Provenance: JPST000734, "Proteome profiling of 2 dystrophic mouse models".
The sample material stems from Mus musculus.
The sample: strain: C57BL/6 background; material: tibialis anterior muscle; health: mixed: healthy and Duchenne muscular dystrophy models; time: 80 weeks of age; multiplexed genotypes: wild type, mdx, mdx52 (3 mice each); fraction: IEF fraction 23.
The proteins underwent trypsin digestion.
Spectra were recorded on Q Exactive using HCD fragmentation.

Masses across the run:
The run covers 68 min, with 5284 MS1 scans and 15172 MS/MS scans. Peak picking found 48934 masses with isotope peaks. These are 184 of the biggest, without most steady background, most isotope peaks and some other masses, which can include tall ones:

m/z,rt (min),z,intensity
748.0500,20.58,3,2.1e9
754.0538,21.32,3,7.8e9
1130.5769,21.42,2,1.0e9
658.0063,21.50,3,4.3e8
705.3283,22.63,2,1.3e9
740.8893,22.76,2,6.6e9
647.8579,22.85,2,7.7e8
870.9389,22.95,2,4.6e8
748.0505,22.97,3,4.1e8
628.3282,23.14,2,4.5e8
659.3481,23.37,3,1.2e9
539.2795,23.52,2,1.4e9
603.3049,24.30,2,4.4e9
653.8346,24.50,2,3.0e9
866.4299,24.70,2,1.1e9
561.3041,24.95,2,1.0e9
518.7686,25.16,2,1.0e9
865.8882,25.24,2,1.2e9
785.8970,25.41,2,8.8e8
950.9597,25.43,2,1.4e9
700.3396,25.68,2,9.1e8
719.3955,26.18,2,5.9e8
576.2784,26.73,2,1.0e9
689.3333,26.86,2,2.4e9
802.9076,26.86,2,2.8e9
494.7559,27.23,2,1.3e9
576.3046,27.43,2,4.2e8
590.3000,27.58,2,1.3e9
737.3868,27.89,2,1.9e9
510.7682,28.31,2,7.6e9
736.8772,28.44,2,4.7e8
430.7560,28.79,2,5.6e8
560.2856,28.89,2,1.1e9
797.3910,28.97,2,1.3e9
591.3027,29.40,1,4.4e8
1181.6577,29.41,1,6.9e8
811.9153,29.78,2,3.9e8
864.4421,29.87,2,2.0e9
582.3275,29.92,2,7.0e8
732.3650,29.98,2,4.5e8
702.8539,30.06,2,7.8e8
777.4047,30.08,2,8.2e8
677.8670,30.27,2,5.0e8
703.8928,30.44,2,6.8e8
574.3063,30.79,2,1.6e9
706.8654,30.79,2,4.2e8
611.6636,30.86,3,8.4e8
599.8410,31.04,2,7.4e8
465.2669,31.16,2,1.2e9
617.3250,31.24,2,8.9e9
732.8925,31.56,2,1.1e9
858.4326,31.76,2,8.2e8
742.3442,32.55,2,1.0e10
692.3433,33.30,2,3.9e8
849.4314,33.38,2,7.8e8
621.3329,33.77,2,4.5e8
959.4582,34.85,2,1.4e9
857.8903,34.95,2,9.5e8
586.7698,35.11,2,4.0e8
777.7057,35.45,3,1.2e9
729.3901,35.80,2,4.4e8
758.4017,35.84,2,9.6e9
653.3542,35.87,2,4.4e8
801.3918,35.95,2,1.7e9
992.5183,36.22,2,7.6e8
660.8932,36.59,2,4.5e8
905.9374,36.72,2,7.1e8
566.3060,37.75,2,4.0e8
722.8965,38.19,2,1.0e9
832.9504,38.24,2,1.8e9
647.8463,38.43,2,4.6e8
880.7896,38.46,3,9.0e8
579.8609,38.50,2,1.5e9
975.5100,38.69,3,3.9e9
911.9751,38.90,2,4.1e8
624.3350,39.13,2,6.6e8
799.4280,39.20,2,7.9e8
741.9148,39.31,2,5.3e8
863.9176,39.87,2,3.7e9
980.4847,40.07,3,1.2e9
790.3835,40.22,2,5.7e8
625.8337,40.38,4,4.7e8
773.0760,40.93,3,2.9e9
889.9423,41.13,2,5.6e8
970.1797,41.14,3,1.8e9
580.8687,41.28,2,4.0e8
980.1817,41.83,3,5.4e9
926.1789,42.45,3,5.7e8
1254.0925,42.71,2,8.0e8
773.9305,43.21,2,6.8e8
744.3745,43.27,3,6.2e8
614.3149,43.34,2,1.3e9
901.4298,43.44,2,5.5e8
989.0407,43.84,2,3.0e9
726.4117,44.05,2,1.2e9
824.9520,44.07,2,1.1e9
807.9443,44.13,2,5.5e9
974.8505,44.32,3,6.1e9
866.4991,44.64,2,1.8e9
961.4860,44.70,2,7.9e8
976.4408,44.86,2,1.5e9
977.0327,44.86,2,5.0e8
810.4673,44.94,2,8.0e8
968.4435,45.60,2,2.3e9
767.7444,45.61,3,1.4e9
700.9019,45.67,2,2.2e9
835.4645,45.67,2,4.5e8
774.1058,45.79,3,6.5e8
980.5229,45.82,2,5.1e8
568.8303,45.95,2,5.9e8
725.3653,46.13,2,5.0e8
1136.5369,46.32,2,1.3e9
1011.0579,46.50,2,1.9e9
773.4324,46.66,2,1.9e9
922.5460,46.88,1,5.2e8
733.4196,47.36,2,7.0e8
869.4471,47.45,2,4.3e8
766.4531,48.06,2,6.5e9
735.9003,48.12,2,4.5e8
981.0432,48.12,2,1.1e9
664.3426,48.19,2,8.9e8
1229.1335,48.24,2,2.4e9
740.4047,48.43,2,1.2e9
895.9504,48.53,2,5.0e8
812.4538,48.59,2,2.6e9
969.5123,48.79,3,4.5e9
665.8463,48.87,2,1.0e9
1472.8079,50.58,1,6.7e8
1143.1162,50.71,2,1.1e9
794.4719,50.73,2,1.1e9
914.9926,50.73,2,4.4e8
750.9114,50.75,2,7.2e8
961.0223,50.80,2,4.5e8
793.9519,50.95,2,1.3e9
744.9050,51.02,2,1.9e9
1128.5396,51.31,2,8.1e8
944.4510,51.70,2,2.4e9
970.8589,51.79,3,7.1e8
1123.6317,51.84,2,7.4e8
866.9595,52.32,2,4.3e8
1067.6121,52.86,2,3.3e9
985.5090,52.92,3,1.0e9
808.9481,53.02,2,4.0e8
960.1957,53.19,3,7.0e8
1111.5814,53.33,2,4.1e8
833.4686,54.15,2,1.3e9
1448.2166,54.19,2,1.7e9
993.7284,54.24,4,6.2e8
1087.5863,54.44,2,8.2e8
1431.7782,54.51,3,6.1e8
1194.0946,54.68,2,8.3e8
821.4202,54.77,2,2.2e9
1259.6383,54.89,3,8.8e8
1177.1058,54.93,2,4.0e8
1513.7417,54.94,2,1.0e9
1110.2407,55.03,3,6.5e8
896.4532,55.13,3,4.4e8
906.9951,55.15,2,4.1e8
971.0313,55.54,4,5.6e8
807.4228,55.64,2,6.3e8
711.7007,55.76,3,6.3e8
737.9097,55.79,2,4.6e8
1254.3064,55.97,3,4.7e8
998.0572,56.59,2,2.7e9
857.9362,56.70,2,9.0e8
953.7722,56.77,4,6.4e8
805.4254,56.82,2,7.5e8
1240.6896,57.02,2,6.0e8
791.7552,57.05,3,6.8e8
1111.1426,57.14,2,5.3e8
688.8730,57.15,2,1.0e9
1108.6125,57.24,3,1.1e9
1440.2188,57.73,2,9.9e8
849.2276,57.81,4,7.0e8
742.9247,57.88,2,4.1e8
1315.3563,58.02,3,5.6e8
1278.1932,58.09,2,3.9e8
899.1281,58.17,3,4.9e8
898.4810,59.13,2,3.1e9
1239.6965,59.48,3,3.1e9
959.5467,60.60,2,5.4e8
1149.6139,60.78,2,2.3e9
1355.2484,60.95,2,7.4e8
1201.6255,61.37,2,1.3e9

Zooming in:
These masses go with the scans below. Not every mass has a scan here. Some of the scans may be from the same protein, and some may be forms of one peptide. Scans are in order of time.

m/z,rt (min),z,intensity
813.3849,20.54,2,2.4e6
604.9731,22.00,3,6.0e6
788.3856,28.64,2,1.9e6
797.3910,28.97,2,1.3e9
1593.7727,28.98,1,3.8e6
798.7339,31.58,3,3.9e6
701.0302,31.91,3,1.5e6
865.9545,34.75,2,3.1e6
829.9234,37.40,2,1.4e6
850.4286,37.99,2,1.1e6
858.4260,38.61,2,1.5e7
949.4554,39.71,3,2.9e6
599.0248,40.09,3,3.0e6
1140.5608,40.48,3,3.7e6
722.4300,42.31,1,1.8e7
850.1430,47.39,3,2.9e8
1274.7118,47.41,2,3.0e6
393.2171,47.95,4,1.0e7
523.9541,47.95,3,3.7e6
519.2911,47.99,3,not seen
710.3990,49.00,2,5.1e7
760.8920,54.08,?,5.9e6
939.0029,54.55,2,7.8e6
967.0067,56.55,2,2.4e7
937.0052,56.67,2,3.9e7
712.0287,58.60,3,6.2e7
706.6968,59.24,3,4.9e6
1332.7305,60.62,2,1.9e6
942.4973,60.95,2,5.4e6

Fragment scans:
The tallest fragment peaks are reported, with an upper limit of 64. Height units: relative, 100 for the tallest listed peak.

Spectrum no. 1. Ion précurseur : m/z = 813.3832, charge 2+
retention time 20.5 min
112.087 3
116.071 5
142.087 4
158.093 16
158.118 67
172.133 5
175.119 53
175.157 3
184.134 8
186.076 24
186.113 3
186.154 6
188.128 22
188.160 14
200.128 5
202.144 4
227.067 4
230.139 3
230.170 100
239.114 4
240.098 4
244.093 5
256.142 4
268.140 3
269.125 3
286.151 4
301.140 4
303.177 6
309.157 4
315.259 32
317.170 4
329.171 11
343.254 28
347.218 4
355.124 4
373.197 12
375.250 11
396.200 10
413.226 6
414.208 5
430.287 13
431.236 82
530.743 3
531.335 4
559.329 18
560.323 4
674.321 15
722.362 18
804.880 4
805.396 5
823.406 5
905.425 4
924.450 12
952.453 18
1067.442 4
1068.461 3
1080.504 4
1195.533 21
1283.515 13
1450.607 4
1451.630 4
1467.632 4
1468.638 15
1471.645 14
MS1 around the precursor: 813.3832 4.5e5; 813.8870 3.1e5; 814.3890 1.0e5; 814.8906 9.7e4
Sequences that fit:
#1 (tmt)-LSEM(diox)TEQDQQR, 0.90
Protein: Creatine kinase S-type, mitochondrial (Ckmt2, Q6P8J7)
Fragment ions:
  112.087 Imm-R-NH3
  158.093 y1-NH3
  175.119 y1
  230.170 intact tag
  244.093 int QD
  286.151 y2-NH3
  303.177 y2
  315.259 a1
  343.254 b1
  413.226 y3-H2O
  414.208 y3-NH3
  430.287 b2
  431.236 y3
  531.335 a3
  559.329 b3
  674.321 y5
  722.362 b4
  804.880 prec-NH3++
  805.396 b5-H2O
  823.406 b5
  924.450 a6
  952.453 b6
  1067.442 y8
  1080.504 b7
  1195.533 b8
  1283.515 y10

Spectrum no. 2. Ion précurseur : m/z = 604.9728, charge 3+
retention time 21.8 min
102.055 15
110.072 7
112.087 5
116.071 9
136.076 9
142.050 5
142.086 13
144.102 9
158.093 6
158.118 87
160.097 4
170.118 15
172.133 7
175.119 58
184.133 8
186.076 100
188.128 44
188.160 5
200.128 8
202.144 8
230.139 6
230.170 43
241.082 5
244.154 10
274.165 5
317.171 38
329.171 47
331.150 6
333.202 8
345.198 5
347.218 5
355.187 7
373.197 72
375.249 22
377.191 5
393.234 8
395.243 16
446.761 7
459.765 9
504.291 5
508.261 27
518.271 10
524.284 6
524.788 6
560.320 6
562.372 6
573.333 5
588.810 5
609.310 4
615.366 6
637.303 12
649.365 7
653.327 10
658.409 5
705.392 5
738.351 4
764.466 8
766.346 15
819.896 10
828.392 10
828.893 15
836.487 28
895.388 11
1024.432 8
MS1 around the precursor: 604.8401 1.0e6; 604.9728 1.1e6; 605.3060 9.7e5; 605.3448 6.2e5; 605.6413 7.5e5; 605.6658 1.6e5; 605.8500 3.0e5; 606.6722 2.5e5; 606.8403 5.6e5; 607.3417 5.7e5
Sequences that fit:
#1 (tmt)-YDEEEEAAK(tmt)DR, 0.99
Protein: Glycogen [starch] synthase, muscle (Gys1, Q9Z1E4)
Fragment ions:
  102.055 Imm-E
  112.087 Imm-R-NH3
  136.076 Imm-Y
  158.093 y1-NH3
  175.119 y1
  230.170 intact tag
  393.234 b1
  395.243 y5++
  459.765 y6++
  508.261 b2
  524.284 y7++
  524.788 y7++ M+1
  588.810 y8++
  609.310 a3
  615.366 int AAK(tmt)D
  637.303 b3
  653.327 y9++
  738.351 a4
  766.346 b4
  819.896 b10++
  895.388 b5
  1024.432 b6

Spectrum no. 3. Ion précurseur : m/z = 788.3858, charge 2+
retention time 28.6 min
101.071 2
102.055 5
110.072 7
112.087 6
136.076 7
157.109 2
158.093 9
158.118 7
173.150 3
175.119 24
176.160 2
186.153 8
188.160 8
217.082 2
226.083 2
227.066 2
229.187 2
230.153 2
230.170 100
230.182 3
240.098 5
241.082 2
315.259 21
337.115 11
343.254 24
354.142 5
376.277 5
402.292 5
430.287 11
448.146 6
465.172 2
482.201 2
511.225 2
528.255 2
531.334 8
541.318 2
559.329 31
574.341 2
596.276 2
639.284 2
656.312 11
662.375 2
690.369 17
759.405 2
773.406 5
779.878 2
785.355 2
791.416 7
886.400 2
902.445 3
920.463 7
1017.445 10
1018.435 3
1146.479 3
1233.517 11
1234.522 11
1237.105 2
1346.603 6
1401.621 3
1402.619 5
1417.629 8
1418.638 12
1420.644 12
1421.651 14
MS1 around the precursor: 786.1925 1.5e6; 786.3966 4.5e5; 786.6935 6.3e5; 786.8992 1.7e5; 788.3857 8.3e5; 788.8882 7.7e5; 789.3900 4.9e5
Compared with scan 1, this peptide measures about 49.99 Da lighter. Shared peaks include that scan's b1, b2, b3 and y1. Moved by the same mass: scan 1's y8 to 1017.445, y10 to 1233.517.
Sequences that fit:
#1 (tmt)-LSEMTEQD(-h2o)QQR, 0.85
Protein: Creatine kinase S-type, mitochondrial (Ckmt2, Q6P8J7)
Fragment ions:
  101.071 Imm-Q
  102.055 Imm-E
  112.087 Imm-R-NH3
  157.109 y1-H2O
  158.093 y1-NH3
  175.119 y1
  217.082 int SE
  226.083 int QD(-h2o)
  230.170 intact tag
  315.259 a1
  343.254 b1
  354.142 int QD(-h2o)Q
  402.292 a2
  430.287 b2
  482.201 int QD(-h2o)QQ
  511.225 y4-NH3
  528.255 y4
  531.334 a3
  541.318 b3-H2O
  559.329 b3
  639.284 y5-NH3
  656.312 y5
  662.375 a4
  690.369 b4
  773.406 b5-H2O
  779.878 prec-NH3++
  785.355 y6
  791.416 b5
  886.400 y7
  902.445 b6-H2O
  920.463 b6
  1017.445 y8
  1146.479 y9
  1233.517 y10
  1234.522 y10 M+1

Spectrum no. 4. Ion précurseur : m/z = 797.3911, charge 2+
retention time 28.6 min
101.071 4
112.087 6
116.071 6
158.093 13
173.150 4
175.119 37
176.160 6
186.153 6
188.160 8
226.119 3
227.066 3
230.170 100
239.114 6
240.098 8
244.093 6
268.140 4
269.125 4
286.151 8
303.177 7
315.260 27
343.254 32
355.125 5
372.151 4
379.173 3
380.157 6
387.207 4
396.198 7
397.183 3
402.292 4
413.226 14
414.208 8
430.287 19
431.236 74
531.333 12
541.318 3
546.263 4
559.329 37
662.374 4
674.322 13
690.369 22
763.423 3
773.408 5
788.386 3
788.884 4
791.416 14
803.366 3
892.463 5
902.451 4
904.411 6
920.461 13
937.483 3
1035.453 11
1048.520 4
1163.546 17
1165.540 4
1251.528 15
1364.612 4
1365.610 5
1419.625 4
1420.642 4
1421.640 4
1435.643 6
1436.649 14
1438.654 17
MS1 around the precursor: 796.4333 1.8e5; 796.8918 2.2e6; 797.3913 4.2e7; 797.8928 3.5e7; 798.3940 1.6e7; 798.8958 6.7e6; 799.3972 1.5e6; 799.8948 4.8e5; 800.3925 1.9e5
Against scan 3, this peptide measures about 18.01 Da heavier. The peaks in common include scan 3's b1, b2, b3, b4, b5, b6 and y1. Moved by the same mass: scan 3's y4 to 546.263, y5 to 674.322, y6 to 803.366, y7 to 904.411, y8 to 1035.453.
Sequences that fit:
#1 (tmt)-LSEMTEQDQQR, 0.99
Protein: Creatine kinase S-type, mitochondrial (Ckmt2, Q6P8J7)
Fragment ions:
  101.071 Imm-Q
  112.087 Imm-R-NH3
  158.093 y1-NH3
  175.119 y1
  230.170 intact tag
  244.093 int QD
  286.151 y2-NH3
  303.177 y2
  315.260 a1
  343.254 b1
  372.151 int QDQ
  402.292 a2
  413.226 y3-H2O
  414.208 y3-NH3
  430.287 b2
  431.236 y3
  531.333 a3
  541.318 b3-H2O
  546.263 y4
  559.329 b3
  662.374 a4
  674.322 y5
  690.369 b4
  763.423 a5
  773.408 b5-H2O
  788.386 prec-H2O++
  788.884 prec-NH3++
  791.416 b5
  803.366 y6
  892.463 a6
  902.451 b6-H2O
  904.411 y7
  920.461 b6
  1035.453 y8
  1048.520 b7
  1163.546 b8
  1251.528 y10

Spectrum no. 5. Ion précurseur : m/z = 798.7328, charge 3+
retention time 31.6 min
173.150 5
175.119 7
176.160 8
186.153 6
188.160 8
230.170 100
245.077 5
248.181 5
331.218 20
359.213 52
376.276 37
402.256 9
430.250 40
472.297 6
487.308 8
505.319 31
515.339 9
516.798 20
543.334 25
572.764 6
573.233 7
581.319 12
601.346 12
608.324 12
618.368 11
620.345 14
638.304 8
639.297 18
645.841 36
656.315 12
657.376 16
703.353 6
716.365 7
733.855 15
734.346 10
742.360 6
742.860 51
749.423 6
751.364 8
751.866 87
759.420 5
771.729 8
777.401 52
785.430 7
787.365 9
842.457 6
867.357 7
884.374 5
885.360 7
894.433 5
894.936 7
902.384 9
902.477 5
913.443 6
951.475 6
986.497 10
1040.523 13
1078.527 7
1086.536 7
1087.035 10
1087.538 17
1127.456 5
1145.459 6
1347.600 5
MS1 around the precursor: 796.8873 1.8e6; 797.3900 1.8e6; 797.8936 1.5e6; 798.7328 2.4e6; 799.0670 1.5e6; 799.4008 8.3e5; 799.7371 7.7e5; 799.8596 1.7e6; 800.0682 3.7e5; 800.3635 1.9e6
Sequences that fit:
#1 (tmt)-EAINQGM(ox)DEELE(me)RDEK(tmt), 0.90
Protein: Pyruvate dehydrogenase E1 component subunit beta, mitochondrial (Pdhb, Q9D051)
Fragment ions:
  230.170 intact tag
  331.218 a1
  359.213 b1
  376.276 y1
  402.256 a2
  430.250 b2
  487.308 y2-H2O
  505.319 y2
  515.339 a3
  516.798 y6++
  543.334 b3
  581.319 y7++
  620.345 y3
  645.841 y8++
  657.376 b4
  703.353 y9++
  759.420 y4-NH3
  777.401 prec-CH4SO+++
  785.430 b5
  842.457 b6
  902.477 y5-NH3
  1040.523 b8-CH4SO

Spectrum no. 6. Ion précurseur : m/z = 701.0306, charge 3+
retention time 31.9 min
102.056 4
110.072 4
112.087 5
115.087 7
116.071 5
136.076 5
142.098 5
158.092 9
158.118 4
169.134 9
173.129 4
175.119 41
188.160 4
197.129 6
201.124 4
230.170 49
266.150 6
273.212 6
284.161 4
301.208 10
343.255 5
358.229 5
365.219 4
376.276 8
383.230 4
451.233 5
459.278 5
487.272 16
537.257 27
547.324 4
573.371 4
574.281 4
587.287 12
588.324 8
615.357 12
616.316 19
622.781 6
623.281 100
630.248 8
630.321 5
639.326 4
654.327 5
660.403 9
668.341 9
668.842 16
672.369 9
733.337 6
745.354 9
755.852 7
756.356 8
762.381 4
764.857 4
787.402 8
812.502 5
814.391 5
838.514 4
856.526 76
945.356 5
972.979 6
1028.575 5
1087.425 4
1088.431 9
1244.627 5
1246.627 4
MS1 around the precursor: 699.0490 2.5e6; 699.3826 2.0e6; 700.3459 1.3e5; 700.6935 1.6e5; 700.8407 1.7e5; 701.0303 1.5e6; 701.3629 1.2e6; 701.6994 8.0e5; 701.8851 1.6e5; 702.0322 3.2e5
Sequences that fit:
#1 (tmt)-AGEEERGDGDPVSVVTVR, 0.99
Protein: FH1/FH2 domain-containing protein 1 (Fhod1, Q6P9Q4)
Fragment ions:
  102.056 Imm-E
  112.087 Imm-R-NH3
  158.092 y1-NH3
  169.134 int PV-CO
  173.129 int VT-CO
  175.119 y1
  197.129 int PV
  201.124 int VT
  230.170 intact tag
  266.150 int PVS-H2O
  273.212 a1
  284.161 int PVS
  301.208 b1
  358.229 b2
  383.230 int PVSV
  451.233 b6++
  459.278 a3
  487.272 b3
  537.257 b8++
  573.371 y5
  588.324 a4
  616.316 b4
  623.281 b10++
  660.403 y6
  745.354 b5
  755.852 b13-H2O++
  756.356 b13-H2O++ M+1
  764.857 b13++
  814.391 b14++
  838.514 y8-H2O
  856.526 y8
  1028.575 y10

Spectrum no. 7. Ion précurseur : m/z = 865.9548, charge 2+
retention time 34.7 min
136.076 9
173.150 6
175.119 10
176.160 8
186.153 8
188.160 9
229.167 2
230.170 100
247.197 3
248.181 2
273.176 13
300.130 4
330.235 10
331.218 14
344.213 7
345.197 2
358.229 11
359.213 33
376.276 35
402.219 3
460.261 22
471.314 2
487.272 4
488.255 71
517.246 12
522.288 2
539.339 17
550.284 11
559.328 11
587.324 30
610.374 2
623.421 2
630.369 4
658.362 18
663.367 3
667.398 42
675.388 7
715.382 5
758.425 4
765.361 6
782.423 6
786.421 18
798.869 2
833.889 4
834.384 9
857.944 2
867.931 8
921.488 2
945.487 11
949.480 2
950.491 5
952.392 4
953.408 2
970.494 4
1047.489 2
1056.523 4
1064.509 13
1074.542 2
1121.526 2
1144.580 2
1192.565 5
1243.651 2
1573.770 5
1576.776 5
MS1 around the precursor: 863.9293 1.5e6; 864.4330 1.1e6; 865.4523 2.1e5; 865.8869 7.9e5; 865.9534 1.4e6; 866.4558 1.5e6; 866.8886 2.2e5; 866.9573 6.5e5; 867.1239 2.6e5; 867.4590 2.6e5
Sequences that fit:
#1 (tmt)-EEVAQYDGAYK(tmt), 0.99
Protein: Pyruvate dehydrogenase E1 component subunit beta, mitochondrial (Pdhb, Q9D051)
Fragment ions:
  136.076 Imm-Y
  230.170 intact tag
  331.218 a1
  359.213 b1
  376.276 y1
  460.261 a2
  488.255 b2
  539.339 y2
  559.328 a3
  587.324 b3
  610.374 y3
  630.369 a4
  658.362 b4
  667.398 y4
  758.425 a5
  782.423 y5
  786.421 b5
  921.488 a6
  945.487 y6
  949.480 b6
  1047.489 b7-NH3
  1056.523 y7-NH3
  1064.509 b7
  1121.526 b8
  1144.580 y8
  1192.565 b9
  1243.651 y9

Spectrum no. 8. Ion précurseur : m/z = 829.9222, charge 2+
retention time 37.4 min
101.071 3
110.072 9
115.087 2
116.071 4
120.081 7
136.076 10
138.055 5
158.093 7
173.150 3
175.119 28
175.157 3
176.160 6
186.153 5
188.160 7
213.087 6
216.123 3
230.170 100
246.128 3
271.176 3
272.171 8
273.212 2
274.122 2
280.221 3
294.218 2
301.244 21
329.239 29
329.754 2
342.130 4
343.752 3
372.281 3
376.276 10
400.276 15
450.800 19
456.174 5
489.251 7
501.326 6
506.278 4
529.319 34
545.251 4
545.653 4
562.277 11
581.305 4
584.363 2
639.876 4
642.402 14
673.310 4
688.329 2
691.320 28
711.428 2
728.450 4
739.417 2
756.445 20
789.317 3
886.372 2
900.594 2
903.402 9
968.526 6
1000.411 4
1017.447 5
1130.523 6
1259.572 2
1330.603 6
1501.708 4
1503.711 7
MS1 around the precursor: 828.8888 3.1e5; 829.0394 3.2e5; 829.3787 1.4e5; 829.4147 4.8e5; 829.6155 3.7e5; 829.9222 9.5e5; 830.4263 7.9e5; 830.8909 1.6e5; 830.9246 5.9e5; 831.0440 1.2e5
Sequences that fit:
#1 (tmt)-VAELNPDENC(cam)IR, 0.99
Protein: Sulfide:quinone oxidoreductase, mitochondrial (Sqor, Q9R112)
Fragment ions:
  158.093 y1-NH3
  175.119 y1
  213.087 int PD
  230.170 intact tag
  246.128 int C(cam)I-CO
  271.176 y2-NH3
  274.122 int C(cam)I
  301.244 a1
  329.239 b1
  342.130 int PDE
  372.281 a2
  400.276 b2
  456.174 int NPDE
  501.326 a3
  529.319 b3
  545.251 y4-NH3
  562.277 y4
  642.402 b4
  673.310 y5-H2O
  691.320 y5
  728.450 a5
  739.417 b5-NH3
  756.445 b5
  789.317 y6-NH3
  886.372 y7-NH3
  903.402 y7
  968.526 b7
  1000.411 y8-NH3
  1017.447 y8
  1130.523 y9
  1259.572 y10
  1330.603 y11

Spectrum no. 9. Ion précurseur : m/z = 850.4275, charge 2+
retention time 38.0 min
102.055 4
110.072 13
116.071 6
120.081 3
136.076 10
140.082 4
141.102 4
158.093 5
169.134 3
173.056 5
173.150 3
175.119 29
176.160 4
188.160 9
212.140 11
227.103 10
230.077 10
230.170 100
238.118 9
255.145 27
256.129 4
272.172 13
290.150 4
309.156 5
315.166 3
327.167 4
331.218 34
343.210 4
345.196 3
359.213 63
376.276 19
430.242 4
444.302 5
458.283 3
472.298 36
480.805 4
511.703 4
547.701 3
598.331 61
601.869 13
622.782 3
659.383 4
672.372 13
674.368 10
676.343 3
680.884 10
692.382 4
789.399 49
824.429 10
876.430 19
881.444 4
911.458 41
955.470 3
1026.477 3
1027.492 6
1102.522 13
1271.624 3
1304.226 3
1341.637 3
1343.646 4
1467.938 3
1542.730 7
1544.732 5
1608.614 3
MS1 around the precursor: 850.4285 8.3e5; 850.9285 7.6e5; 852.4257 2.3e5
Sequences that fit:
#1 (tmt)-ELW(ox)DSPEPASAPR, 0.90
Protein: FH1/FH2 domain-containing protein 1 (Fhod1, Q6P9Q4)
Fragment ions:
  102.055 Imm-E
  158.093 y1-NH3
  175.119 y1
  227.103 int PE
  230.170 intact tag
  238.118 int PAS-H2O
  255.145 y2-NH3
  256.129 int PAS
  272.172 y2
  327.167 int PASA
  331.218 a1
  343.210 y3
  359.213 b1
  430.242 y4
  444.302 a2
  472.298 b2
  598.331 y6
  674.368 b3
  789.399 b4
  824.429 y8
  876.430 b5
  911.458 y9
  955.470 b6-H2O
  1026.477 y10
  1102.522 b7
  1341.637 y12

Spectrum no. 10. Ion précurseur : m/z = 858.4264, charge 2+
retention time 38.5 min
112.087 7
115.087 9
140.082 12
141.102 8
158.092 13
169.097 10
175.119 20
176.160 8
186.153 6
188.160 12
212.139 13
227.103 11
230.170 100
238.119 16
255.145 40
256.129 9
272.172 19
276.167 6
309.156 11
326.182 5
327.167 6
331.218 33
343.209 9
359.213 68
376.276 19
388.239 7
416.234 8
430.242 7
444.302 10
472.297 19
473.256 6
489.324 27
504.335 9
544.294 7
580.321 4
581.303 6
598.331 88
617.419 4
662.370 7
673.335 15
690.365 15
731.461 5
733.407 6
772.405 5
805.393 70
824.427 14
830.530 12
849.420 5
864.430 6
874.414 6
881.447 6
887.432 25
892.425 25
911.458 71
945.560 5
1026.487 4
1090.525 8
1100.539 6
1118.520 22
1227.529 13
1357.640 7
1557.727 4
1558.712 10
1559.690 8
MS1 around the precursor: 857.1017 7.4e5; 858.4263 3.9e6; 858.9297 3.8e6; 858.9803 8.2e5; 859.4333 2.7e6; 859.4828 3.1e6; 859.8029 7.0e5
Against scan 9, the neutral mass is about 16.00 Da heavier. Recurring here: that scan's y1, y2, y3, y4, y6, y8, y9 and y10. Moved by the same mass: that scan's b3 to 690.365, b4 to 805.393, b5 to 892.425, b7 to 1118.520, y12 to 1357.640.
Sequences that fit:
#1 (tmt)-ELW(diox)DSPEPASAPR, 0.90
Protein: FH1/FH2 domain-containing protein 1 (Fhod1, Q6P9Q4)
Fragment ions:
  112.087 Imm-R-NH3
  141.102 int PA-CO
  158.092 y1-NH3
  169.097 int PA
  175.119 y1
  227.103 int PE
  230.170 intact tag
  238.119 int PAS-H2O
  255.145 y2-NH3
  256.129 int PAS
  272.172 y2
  326.182 y3-NH3
  327.167 int PASA
  331.218 a1
  343.209 y3
  359.213 b1
  430.242 y4
  444.302 a2
  472.297 b2
  580.321 y6-H2O
  581.303 y6-NH3
  598.331 y6
  662.370 a3
  690.365 b3
  805.393 b4
  824.427 y8
  849.420 prec-H2O++
  864.430 a5
  874.414 b5-H2O
  892.425 b5
  911.458 y9
  1026.487 y10
  1090.525 a7
  1118.520 b7
  1227.529 y11-NH3
  1357.640 y12

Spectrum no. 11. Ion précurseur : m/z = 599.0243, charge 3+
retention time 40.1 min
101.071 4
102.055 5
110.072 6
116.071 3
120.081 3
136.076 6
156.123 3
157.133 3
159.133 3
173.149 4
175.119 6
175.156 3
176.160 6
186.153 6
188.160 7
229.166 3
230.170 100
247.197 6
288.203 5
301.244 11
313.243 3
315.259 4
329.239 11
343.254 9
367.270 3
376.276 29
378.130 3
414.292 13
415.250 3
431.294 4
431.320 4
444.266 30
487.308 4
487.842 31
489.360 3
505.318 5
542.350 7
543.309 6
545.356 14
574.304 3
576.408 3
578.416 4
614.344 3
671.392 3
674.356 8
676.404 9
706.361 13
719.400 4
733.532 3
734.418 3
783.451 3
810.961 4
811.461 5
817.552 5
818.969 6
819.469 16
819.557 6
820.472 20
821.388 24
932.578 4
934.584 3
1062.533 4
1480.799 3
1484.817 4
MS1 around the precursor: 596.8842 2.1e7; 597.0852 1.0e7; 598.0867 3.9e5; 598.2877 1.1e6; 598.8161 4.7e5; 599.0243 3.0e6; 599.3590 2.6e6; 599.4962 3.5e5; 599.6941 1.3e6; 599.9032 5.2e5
Sequences that fit:
#1 (tmt)-VDFDDIQK(tmt)K(tmt), 0.99
Protein: Troponin T, fast skeletal muscle (Tnnt3, Q9QZ47)
Fragment ions:
  101.071 Imm-Q
  120.081 Imm-F
  230.170 intact tag
  301.244 a1
  329.239 b1
  367.270 y2++
  376.276 y1
  378.130 int DFD
  444.266 b2
  487.842 y4++
  545.356 y5++
  676.404 y7++
  706.361 b4
  733.532 y2
  821.388 b5
  1062.533 b7

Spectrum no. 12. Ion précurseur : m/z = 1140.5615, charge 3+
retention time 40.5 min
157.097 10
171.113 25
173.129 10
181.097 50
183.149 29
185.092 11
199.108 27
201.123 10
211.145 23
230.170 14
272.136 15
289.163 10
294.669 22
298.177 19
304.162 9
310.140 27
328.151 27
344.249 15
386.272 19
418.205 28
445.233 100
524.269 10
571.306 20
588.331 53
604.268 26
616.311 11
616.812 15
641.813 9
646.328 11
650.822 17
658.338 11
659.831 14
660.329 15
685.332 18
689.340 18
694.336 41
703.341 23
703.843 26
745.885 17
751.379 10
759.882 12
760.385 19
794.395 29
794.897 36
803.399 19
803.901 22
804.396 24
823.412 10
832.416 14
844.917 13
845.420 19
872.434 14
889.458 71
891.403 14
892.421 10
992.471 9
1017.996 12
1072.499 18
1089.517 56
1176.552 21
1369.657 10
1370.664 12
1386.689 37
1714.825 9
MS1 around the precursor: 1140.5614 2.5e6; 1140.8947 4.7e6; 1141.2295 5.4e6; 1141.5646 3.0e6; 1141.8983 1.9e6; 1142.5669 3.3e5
Sequences that fit:
#1 (tmt)-RSN(deam)SVDTGPSSSLSTPTEPLSPTSSLGEERN, 0.98
Protein: Glycogen [starch] synthase, muscle (Gys1, Q9Z1E4)
Fragment ions:
  157.097 int PS-CO
  171.113 int LG
  173.129 int SL-CO
  181.097 int TP-H2O
  183.149 int PL-CO
  185.092 int PS
  199.108 int TP
  201.123 int SL
  211.145 int PL
  230.170 intact tag
  272.136 y2-NH3
  289.163 y2
  294.669 b3++
  298.177 int PLS
  310.140 int PTE-H2O
  328.151 int PTE
  386.272 b1
  418.205 y3
  445.233 b6++
  524.269 b8++
  571.306 b3-NH3
  588.331 b3
  604.268 y5
  616.311 b10++
  616.812 b10++ M+1
  650.822 b11-H2O++
  658.338 b4-NH3
  659.831 b11++
  660.329 b11++ M+1
  685.332 y13-NH3++
  694.336 b12-H2O++
  703.341 b12++
  703.843 b12++ M+1
  759.882 b13++
  760.385 b13++ M+1
  794.395 b14-H2O++
  794.897 b14-H2O++ M+1
  803.399 b14++
  803.901 b14++ M+1
  804.396 b14++ M+2
  844.917 b15-H2O++
  845.420 b15-H2O++ M+1
  872.434 b6-NH3
  889.458 b6
  992.471 y9
  1072.499 y10-NH3
  1089.517 y10
  1176.552 y11
  1369.657 y13-NH3
  1370.664 y13-NH3 M+1
  1386.689 y13

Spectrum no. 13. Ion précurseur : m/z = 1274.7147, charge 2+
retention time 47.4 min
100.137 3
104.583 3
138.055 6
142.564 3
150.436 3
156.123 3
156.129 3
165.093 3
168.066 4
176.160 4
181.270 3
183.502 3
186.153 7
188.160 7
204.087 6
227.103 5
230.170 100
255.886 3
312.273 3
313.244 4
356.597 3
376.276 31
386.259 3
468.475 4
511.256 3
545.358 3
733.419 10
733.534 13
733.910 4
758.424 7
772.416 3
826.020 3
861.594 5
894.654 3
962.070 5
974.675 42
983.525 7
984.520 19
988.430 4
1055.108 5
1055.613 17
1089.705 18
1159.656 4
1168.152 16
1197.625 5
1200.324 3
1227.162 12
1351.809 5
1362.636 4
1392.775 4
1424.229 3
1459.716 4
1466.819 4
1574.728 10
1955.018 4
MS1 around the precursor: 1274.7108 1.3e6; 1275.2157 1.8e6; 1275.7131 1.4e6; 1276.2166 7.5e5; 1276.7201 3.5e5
Relative to scan 11, this peptide measures about 753.36 Da heavier. The peaks in common include scan 11's y1 and y2. Shifted by that mass: that scan's b2 to 1197.625 (b8 here), b4 to 1459.716 (b10 here).
Sequences that fit:
#1 (tmt)-IPEGEK(succ)VDFDDIQK(tmt)K(tmt), 0.85
Protein: Troponin T, fast skeletal muscle (Tnnt3, Q9QZ47)
Fragment ions:
  230.170 intact tag
  376.276 y1
  733.534 y2
  733.910 y8++
  861.594 y3
  974.675 y4
  983.525 b6
  1089.705 y5
  1197.625 b8
  1351.809 y7
  1459.716 b10
  1466.819 y8

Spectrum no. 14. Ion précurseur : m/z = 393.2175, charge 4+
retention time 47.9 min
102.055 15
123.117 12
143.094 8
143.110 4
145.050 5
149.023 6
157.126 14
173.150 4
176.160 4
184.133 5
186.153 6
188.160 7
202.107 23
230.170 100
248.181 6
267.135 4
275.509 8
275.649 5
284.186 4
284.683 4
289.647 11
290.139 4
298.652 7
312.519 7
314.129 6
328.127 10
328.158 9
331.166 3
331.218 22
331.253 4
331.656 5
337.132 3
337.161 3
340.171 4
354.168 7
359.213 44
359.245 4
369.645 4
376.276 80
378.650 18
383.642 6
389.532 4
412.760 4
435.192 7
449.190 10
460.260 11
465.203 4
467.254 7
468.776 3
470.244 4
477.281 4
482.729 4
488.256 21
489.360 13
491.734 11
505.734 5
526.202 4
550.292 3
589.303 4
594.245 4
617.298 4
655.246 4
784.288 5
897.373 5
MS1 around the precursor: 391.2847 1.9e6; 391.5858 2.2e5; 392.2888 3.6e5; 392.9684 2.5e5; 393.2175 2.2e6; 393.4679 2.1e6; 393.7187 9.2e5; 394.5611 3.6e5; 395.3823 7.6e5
Sequences that fit:
#1 (tmt)-EEEELIALK(tmt) + a calcium ion in place of two protons (+37.947 Da) (site open), 0.90
Protein: Troponin T, fast skeletal muscle (Tnnt3, Q9QZ47) (or a close relative)
Fragment ions:
  102.055 Imm-E
  230.170 intact tag
  331.218 a1
  359.213 b1
  359.245 y1-NH3
  376.276 y1
  460.260 a2
  470.244 b2-H2O
  488.256 b2
  489.360 y2
  655.246 b3
  784.288 b4
  897.373 b5

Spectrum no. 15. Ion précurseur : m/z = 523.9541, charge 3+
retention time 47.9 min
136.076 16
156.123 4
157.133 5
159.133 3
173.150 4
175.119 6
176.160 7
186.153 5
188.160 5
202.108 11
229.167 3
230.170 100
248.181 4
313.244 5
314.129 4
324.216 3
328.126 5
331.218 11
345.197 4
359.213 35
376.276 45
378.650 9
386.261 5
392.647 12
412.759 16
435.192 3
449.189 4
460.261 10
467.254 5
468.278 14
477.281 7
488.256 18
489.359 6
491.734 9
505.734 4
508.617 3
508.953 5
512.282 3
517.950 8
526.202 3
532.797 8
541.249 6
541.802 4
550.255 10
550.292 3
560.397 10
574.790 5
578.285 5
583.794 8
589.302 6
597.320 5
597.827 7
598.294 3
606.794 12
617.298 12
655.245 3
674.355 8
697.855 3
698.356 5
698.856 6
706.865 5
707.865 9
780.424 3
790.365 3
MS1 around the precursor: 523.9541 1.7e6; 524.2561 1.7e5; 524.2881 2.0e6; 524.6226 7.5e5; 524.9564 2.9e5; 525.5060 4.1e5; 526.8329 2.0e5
Sequences that fit: no reliable match

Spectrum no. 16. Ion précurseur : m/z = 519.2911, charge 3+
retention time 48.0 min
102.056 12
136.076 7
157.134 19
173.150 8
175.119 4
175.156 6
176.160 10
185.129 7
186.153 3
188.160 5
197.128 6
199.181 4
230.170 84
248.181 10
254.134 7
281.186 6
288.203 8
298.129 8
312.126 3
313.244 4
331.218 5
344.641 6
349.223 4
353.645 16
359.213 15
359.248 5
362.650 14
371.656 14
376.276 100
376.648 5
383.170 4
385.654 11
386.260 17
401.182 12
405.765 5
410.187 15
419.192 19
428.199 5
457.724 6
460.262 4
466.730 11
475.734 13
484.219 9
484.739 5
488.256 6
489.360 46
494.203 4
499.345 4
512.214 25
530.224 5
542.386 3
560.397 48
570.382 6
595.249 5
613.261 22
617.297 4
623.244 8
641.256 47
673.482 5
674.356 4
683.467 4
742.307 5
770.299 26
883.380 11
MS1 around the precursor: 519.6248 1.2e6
Compared with scan 14, this peptide measures about 13.99 Da lighter. The peaks in common include that scan's b1, y1 and y2. Shifted by that mass: that scan's b3 to 641.256, b4 to 770.299, b5 to 883.380.
Sequences that fit:
#1 (tmt)-EEEELIALK(tmt) and an aluminium ion in place of three protons (+23.958 Da), position not fixed by the fragments, 0.90
Protein: Troponin T, fast skeletal muscle (Tnnt3, Q9QZ47) (or a close relative)
Fragment ions:
  102.056 Imm-E
  157.134 int IA-CO
  185.129 int IA
  230.170 intact tag
  331.218 a1
  359.213 b1
  359.248 y1-NH3
  376.276 y1
  484.219 a2
  489.360 y2
  494.203 b2-H2O
  512.214 b2
  542.386 y3-H2O
  560.397 y3
  613.261 a3
  623.244 b3-H2O
  641.256 b3
  673.482 y4
  742.307 a4
  770.299 b4
  883.380 b5

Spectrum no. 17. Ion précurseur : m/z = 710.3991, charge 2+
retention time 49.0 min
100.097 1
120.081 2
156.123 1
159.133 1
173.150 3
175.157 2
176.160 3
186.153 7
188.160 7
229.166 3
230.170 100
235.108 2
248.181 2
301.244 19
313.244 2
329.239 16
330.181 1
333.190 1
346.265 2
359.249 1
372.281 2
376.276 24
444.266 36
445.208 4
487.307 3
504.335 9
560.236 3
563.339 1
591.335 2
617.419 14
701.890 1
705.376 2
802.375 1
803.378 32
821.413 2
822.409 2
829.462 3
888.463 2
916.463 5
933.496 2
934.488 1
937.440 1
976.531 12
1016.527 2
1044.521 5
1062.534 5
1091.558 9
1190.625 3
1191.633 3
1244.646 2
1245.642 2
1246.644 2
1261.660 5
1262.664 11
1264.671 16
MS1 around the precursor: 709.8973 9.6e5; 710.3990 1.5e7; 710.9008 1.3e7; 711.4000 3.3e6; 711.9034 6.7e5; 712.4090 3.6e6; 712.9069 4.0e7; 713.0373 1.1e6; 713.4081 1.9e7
Sequences that fit:
#1 (tmt)-VDFD(-h2o)DIQK(tmt), 0.45
#2 (tmt)-VDFDD(-h2o)IQK(tmt), 0.45
These differ only in where the modification sits.
Protein: Troponin T, fast skeletal muscle (Tnnt3, Q9QZ47)
Fragment ions (top candidate):
  120.081 Imm-F
  230.170 intact tag
  301.244 a1
  329.239 b1
  359.249 y1-NH3
  376.276 y1
  444.266 b2
  487.307 y2-NH3
  504.335 y2
  563.339 a3
  591.335 b3
  617.419 y3
  701.890 prec-NH3++
  803.378 b5
  829.462 y5
  888.463 a6
  916.463 b6
  976.531 y6
  1016.527 a7
  1044.521 b7
  1091.558 y7

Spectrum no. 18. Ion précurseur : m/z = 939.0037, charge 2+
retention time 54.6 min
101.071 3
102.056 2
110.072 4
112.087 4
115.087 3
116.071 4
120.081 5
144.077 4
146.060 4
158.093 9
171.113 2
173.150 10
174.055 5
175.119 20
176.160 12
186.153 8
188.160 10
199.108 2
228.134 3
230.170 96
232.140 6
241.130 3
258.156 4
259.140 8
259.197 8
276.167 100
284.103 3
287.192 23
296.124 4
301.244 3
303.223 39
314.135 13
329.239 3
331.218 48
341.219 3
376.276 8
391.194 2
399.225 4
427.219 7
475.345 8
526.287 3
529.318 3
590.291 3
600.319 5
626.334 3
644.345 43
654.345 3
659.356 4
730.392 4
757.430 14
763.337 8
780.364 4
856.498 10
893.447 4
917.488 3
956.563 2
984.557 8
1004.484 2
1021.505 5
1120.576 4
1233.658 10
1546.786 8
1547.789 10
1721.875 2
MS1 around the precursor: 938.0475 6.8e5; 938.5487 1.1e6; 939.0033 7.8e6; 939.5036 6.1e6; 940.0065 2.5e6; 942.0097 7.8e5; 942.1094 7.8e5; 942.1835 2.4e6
Sequences that fit:
#1 (tmt)-TPTDLVQLW(kyn)QADTR, 0.90
Protein: Ankyrin repeat domain-containing protein 2 (Ankrd2, Q9WV06)
Fragment ions:
  101.071 Imm-Q
  112.087 Imm-R-NH3
  158.093 y1-NH3
  171.113 int PT-CO
  175.119 y1
  199.108 int PT
  228.134 int VQ
  230.170 intact tag
  258.156 y2-H2O
  259.140 y2-NH3
  276.167 y2
  296.124 int PTD-H2O
  303.223 a1
  314.135 int PTD
  331.218 b1
  341.219 int LVQ
  391.194 y3
  427.219 int PTDL
  526.287 int PTDLV
  529.318 b3
  590.291 y5
  626.334 b4-H2O
  644.345 b4
  654.345 int PTDLVQ
  757.430 b5
  763.337 y6-NH3
  780.364 y6
  856.498 b6
  893.447 y7
  956.563 a7
  984.557 b7
  1004.484 y8-NH3
  1021.505 y8
  1120.576 y9
  1233.658 y10
  1546.786 y13
  1547.789 y13 M+1

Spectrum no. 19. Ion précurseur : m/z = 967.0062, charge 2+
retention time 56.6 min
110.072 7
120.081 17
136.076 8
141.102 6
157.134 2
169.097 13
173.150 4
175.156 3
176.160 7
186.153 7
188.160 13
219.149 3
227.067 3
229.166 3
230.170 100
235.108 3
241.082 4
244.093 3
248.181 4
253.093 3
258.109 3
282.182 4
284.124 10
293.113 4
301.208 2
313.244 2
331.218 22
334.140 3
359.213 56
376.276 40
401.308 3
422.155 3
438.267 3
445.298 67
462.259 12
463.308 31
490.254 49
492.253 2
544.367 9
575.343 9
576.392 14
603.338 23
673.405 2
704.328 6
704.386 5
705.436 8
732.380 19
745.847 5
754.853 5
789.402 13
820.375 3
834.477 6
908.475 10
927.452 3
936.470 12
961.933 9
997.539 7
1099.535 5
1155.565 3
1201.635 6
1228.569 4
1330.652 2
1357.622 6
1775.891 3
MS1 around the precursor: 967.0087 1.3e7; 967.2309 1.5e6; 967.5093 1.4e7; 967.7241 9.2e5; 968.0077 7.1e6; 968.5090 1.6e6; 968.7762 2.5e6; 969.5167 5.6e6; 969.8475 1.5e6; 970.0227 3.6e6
Sequences that fit:
#1 (tmt)-EMLEGFYEEISK(tmt), 0.99
Protein: FH1/FH2 domain-containing protein 1 (Fhod1, Q6P9Q4)
Fragment ions:
  120.081 Imm-F
  136.076 Imm-Y
  230.170 intact tag
  293.113 int YE
  331.218 a1
  334.140 int EGF
  359.213 b1
  376.276 y1
  422.155 int YEE
  445.298 y2-H2O
  462.259 a2
  463.308 y2
  490.254 b2
  575.343 a3
  576.392 y3
  603.338 b3
  704.386 a4
  705.436 y4
  732.380 b4
  789.402 b5
  834.477 y5
  908.475 a6
  936.470 b6
  997.539 y6
  1099.535 b7
  1201.635 y8
  1228.569 b8
  1357.622 b9

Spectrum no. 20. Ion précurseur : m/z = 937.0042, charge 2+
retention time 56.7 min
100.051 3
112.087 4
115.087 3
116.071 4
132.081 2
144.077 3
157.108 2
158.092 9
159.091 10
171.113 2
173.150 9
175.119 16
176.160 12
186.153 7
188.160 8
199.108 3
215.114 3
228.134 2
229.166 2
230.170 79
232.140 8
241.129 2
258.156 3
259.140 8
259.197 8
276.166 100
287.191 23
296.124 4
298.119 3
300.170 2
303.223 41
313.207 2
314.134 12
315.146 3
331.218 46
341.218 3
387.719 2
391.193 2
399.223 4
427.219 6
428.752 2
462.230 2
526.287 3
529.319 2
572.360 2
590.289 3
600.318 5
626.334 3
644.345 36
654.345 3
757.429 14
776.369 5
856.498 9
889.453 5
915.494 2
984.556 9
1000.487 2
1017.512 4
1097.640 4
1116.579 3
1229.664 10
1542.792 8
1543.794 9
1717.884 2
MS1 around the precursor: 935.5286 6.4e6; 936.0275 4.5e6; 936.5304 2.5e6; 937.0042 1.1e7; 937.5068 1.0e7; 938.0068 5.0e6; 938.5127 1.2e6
Relative to scan 18, the neutral mass is about 4.00 Da lighter. The peaks in common include that scan's b4, b5, b6, b7, y1, y2, y3 and y5. Shifted by that mass: scan 18's y6 to 776.369, y7 to 889.453, y8 to 1017.512, y9 to 1116.579, y10 to 1229.664.
Sequences that fit:
#1 (tmt)-TPTDLVQLWQADTR, 0.99
Protein: Ankyrin repeat domain-containing protein 2 (Ankrd2, Q9WV06)
Fragment ions:
  112.087 Imm-R-NH3
  157.108 y1-H2O
  158.092 y1-NH3
  159.091 Imm-W
  171.113 int PT-CO
  175.119 y1
  199.108 int PT
  228.134 int VQ
  230.170 intact tag
  258.156 y2-H2O
  259.140 y2-NH3
  276.166 y2
  296.124 int PTD-H2O
  300.170 int LW
  303.223 a1
  314.134 int PTD
  315.146 int WQ
  331.218 b1
  341.218 int LVQ
  391.193 y3
  427.219 int PTDL
  462.230 y4
  526.287 int PTDLV
  529.319 b3
  590.289 y5
  626.334 b4-H2O
  644.345 b4
  654.345 int PTDLVQ
  757.429 b5
  776.369 y6
  856.498 b6
  889.453 y7
  984.556 b7
  1000.487 y8-NH3
  1017.512 y8
  1097.640 b8
  1116.579 y9
  1229.664 y10
  1542.792 y13
  1543.794 y13 M+1

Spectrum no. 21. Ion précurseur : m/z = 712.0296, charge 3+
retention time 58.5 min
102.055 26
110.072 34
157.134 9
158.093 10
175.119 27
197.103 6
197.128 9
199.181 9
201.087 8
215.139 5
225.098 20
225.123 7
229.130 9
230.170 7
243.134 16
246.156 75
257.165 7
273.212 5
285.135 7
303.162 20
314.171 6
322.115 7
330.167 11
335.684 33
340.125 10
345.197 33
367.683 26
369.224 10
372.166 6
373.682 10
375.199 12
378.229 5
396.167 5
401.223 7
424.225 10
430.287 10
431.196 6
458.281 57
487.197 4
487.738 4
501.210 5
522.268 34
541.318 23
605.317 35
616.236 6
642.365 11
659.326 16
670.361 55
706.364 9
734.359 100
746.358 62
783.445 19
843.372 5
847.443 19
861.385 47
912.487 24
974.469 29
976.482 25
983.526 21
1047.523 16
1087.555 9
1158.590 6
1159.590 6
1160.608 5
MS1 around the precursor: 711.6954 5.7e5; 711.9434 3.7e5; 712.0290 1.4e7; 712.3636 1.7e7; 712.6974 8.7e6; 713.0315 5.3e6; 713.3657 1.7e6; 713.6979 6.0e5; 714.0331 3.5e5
Sequences that fit:
#1 (tmt)-DLM(ox)ELQ(deam)ALIDSHFEAR, 0.99
Protein: Troponin T, fast skeletal muscle (Tnnt3, Q9QZ47)
Fragment ions:
  102.055 Imm-E
  110.072 Imm-H
  158.093 y1-NH3
  175.119 y1
  197.103 int SH-CO
  201.087 int Q(deam)A
  215.139 int EL-CO
  225.098 int SH
  225.123 int EL-H2O
  229.130 y2-NH3
  230.170 intact tag
  243.134 int EL
  246.156 y2
  285.135 int HF
  314.171 int LQ(deam)A
  322.115 int DSH-H2O
  330.167 y5++
  340.125 int DSH
  345.197 b1
  372.166 int SHF
  373.682 y6++
  375.199 y3
  430.287 a2
  431.196 y7++
  458.281 b2
  487.197 int DSHF
  487.738 y8++
  501.210 int SHFE
  522.268 y4
  541.318 b3-CH4SO
  605.317 b3
  659.326 y5
  670.361 b4-CH4SO
  706.364 a4
  734.359 b4
  746.358 y6
  783.445 b5-CH4SO
  843.372 y7-H2O
  847.443 b5
  861.385 y7
  912.487 b6-CH4SO
  974.469 y8
  976.482 b6
  983.526 b7-CH4SO
  1047.523 b7
  1087.555 y9
  1158.590 y10
  1159.590 y10 M+1
  1160.608 b8

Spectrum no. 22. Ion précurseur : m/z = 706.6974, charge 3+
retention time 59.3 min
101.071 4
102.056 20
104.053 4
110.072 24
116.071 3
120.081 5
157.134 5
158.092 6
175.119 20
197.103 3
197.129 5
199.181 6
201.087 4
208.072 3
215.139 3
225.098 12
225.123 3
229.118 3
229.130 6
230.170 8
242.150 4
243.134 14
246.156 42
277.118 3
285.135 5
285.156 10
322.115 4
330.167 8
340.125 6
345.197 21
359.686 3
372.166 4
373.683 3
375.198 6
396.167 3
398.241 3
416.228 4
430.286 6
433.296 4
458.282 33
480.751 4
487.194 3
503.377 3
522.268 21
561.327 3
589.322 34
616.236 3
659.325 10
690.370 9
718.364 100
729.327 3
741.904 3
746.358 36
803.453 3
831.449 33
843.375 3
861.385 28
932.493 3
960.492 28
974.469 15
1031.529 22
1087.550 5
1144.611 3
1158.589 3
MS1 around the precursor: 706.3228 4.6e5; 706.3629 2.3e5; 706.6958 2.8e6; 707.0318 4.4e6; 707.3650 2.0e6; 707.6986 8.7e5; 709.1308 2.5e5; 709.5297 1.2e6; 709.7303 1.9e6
Against scan 21, the neutral mass is about 16.00 Da lighter. Shared peaks include that scan's y5, y5++, y6, y6++, y7, y8, y9 and y10. Shifted by that mass: that scan's b3 to 589.322, b4 to 718.364, b5 to 831.449, b6 to 960.492, b7 to 1031.529.
Sequences that fit:
#1 (tmt)-DLMELQ(deam)ALIDSHFEAR, 0.99
Protein: Troponin T, fast skeletal muscle (Tnnt3, Q9QZ47)
Fragment ions:
  102.056 Imm-E
  104.053 Imm-M
  110.072 Imm-H
  120.081 Imm-F
  158.092 y1-NH3
  175.119 y1
  197.103 int SH-CO
  201.087 int Q(deam)A
  215.139 int EL-CO
  225.098 int SH
  225.123 int EL-H2O
  229.118 int ID
  229.130 y2-NH3
  230.170 intact tag
  243.134 int EL
  246.156 y2
  277.118 int FE
  285.135 int HF
  322.115 int DSH-H2O
  330.167 y5++
  340.125 int DSH
  345.197 b1
  372.166 int SHF
  373.683 y6++
  375.198 y3
  430.286 a2
  458.282 b2
  487.194 int DSHF
  522.268 y4
  561.327 a3
  589.322 b3
  659.325 y5
  690.370 a4
  718.364 b4
  729.327 y6-NH3
  746.358 y6
  803.453 a5
  831.449 b5
  843.375 y7-H2O
  861.385 y7
  932.493 a6
  960.492 b6
  974.469 y8
  1031.529 b7
  1087.550 y9
  1144.611 b8
  1158.589 y10

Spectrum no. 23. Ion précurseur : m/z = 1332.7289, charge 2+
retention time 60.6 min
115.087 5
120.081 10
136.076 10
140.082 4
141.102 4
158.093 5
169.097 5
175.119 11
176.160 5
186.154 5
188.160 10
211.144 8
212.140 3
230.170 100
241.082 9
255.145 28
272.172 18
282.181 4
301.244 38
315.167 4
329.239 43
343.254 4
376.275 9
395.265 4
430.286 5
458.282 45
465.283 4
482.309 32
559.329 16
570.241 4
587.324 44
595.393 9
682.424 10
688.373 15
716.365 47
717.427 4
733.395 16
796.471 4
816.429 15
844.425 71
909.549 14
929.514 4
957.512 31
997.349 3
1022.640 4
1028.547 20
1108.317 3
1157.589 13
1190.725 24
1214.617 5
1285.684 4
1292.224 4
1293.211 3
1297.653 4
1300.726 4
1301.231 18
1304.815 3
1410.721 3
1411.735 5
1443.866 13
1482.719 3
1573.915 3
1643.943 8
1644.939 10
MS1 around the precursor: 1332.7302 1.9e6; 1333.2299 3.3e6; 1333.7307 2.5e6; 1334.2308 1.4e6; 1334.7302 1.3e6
Sequences that fit:
#1 (tmt)-VEEEQLAEGM(ox)LPAILNSLPLPR, 0.99
Protein: Sodium/calcium exchanger 3 (Slc8a3, S4R2P9)
Fragment ions:
  141.102 int PA-CO
  158.093 y1-NH3
  169.097 int PA
  175.119 y1
  211.144 int LP
  230.170 intact tag
  255.145 y2-NH3
  272.172 y2
  282.181 int LPA
  301.244 a1
  315.167 int LNS
  329.239 b1
  395.265 int LPAI
  430.286 a2
  458.282 b2
  465.283 y4-NH3
  482.309 y4
  559.329 a3
  587.324 b3
  595.393 y5
  682.424 y6
  688.373 a4
  716.365 b4
  796.471 y7
  816.429 a5
  844.425 b5
  909.549 y8
  929.514 a6
  957.512 b6
  1022.640 y9
  1028.547 b7
  1157.589 b8
  1190.725 y11
  1214.617 b9
  1297.653 b10-CH4SO
  1300.726 prec-CH4SO++
  1443.866 y14-CH4SO
  1643.943 y16-CH4SO
  1644.939 y16-CH4SO M+1

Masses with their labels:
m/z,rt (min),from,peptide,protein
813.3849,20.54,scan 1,(tmt)-LSEM(diox)TEQDQQR,Ckmt2
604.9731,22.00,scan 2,(tmt)-YDEEEEAAK(tmt)DR,Gys1
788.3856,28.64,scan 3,(tmt)-LSEMTEQD(-h2o)QQR,Ckmt2
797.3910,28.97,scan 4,(tmt)-LSEMTEQDQQR,Ckmt2
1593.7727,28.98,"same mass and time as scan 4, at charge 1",(tmt)-LSEMTEQDQQR,Ckmt2
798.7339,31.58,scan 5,(tmt)-EAINQGM(ox)DEELE(me)RDEK(tmt),Pdhb
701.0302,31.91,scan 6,(tmt)-AGEEERGDGDPVSVVTVR,Fhod1
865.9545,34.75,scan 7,(tmt)-EEVAQYDGAYK(tmt),Pdhb
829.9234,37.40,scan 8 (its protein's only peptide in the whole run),(tmt)-VAELNPDENC(cam)IR,Sqor (rests on one peptide)
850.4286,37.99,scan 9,(tmt)-ELW(ox)DSPEPASAPR,Fhod1
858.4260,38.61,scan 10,(tmt)-ELW(diox)DSPEPASAPR,Fhod1
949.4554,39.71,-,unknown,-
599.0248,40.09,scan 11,(tmt)-VDFDDIQK(tmt)K(tmt),Tnnt3
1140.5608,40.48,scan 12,(tmt)-RSN(deam)SVDTGPSSSLSTPTEPLSPTSSLGEERN,Gys1
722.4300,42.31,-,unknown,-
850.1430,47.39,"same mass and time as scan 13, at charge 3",(tmt)-IPEGEK(succ)VDFDDIQK(tmt)K(tmt),Tnnt3
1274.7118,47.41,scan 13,(tmt)-IPEGEK(succ)VDFDDIQK(tmt)K(tmt),Tnnt3
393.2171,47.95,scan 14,"(tmt)-EEEELIALK(tmt) plus a calcium ion in place of two protons (+37.947 Da), site not determined",Tnnt3 (or a close relative)
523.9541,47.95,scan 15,unknown,-
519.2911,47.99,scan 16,(tmt)-EEEELIALK(tmt) with an aluminium ion in place of three protons (+23.958 Da) (unlocalised),Tnnt3 (or a close relative)
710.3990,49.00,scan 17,(tmt)-VDFD(-h2o)DIQK(tmt) (site uncertain),Tnnt3
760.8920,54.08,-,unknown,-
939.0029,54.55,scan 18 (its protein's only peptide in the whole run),(tmt)-TPTDLVQLW(kyn)QADTR,Ankrd2 (rests on one peptide)
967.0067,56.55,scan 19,(tmt)-EMLEGFYEEISK(tmt),Fhod1
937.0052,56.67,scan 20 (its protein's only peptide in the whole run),(tmt)-TPTDLVQLWQADTR,Ankrd2 (rests on one peptide)
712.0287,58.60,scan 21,(tmt)-DLM(ox)ELQ(deam)ALIDSHFEAR,Tnnt3
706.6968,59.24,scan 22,(tmt)-DLMELQ(deam)ALIDSHFEAR,Tnnt3
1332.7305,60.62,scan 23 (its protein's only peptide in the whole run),(tmt)-VEEEQLAEGM(ox)LPAILNSLPLPR,Slc8a3 (rests on one peptide)
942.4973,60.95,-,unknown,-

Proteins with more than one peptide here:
- Scans 2 and 12: 2 peptides of Glycogen [starch] synthase, muscle (Gys1, Q9Z1E4). These scans cover residues 675-685 and 708-738 of its 738 residues.
- Scans 5 and 7: 2 peptides of Pyruvate dehydrogenase E1 component subunit beta, mitochondrial (Pdhb, Q9D051). These scans cover residues 37-52 and 58-68 of its 359 residues.
- Scans 6, 9, 10 and 19: 3 peptides of FH1/FH2 domain-containing protein 1 (Fhod1, Q6P9Q4). These scans cover residues 2-19, 93-104 and 486-498 of its 1197 residues.
- Scans 11, 13, 14, 16, 17, 21 and 22: 5 peptides of Troponin T, fast skeletal muscle (Tnnt3, Q9QZ47). These scans cover residues 62-76, 81-96 and 99-107 of its 272 residues. 1 of the peptides could also come from a close relative.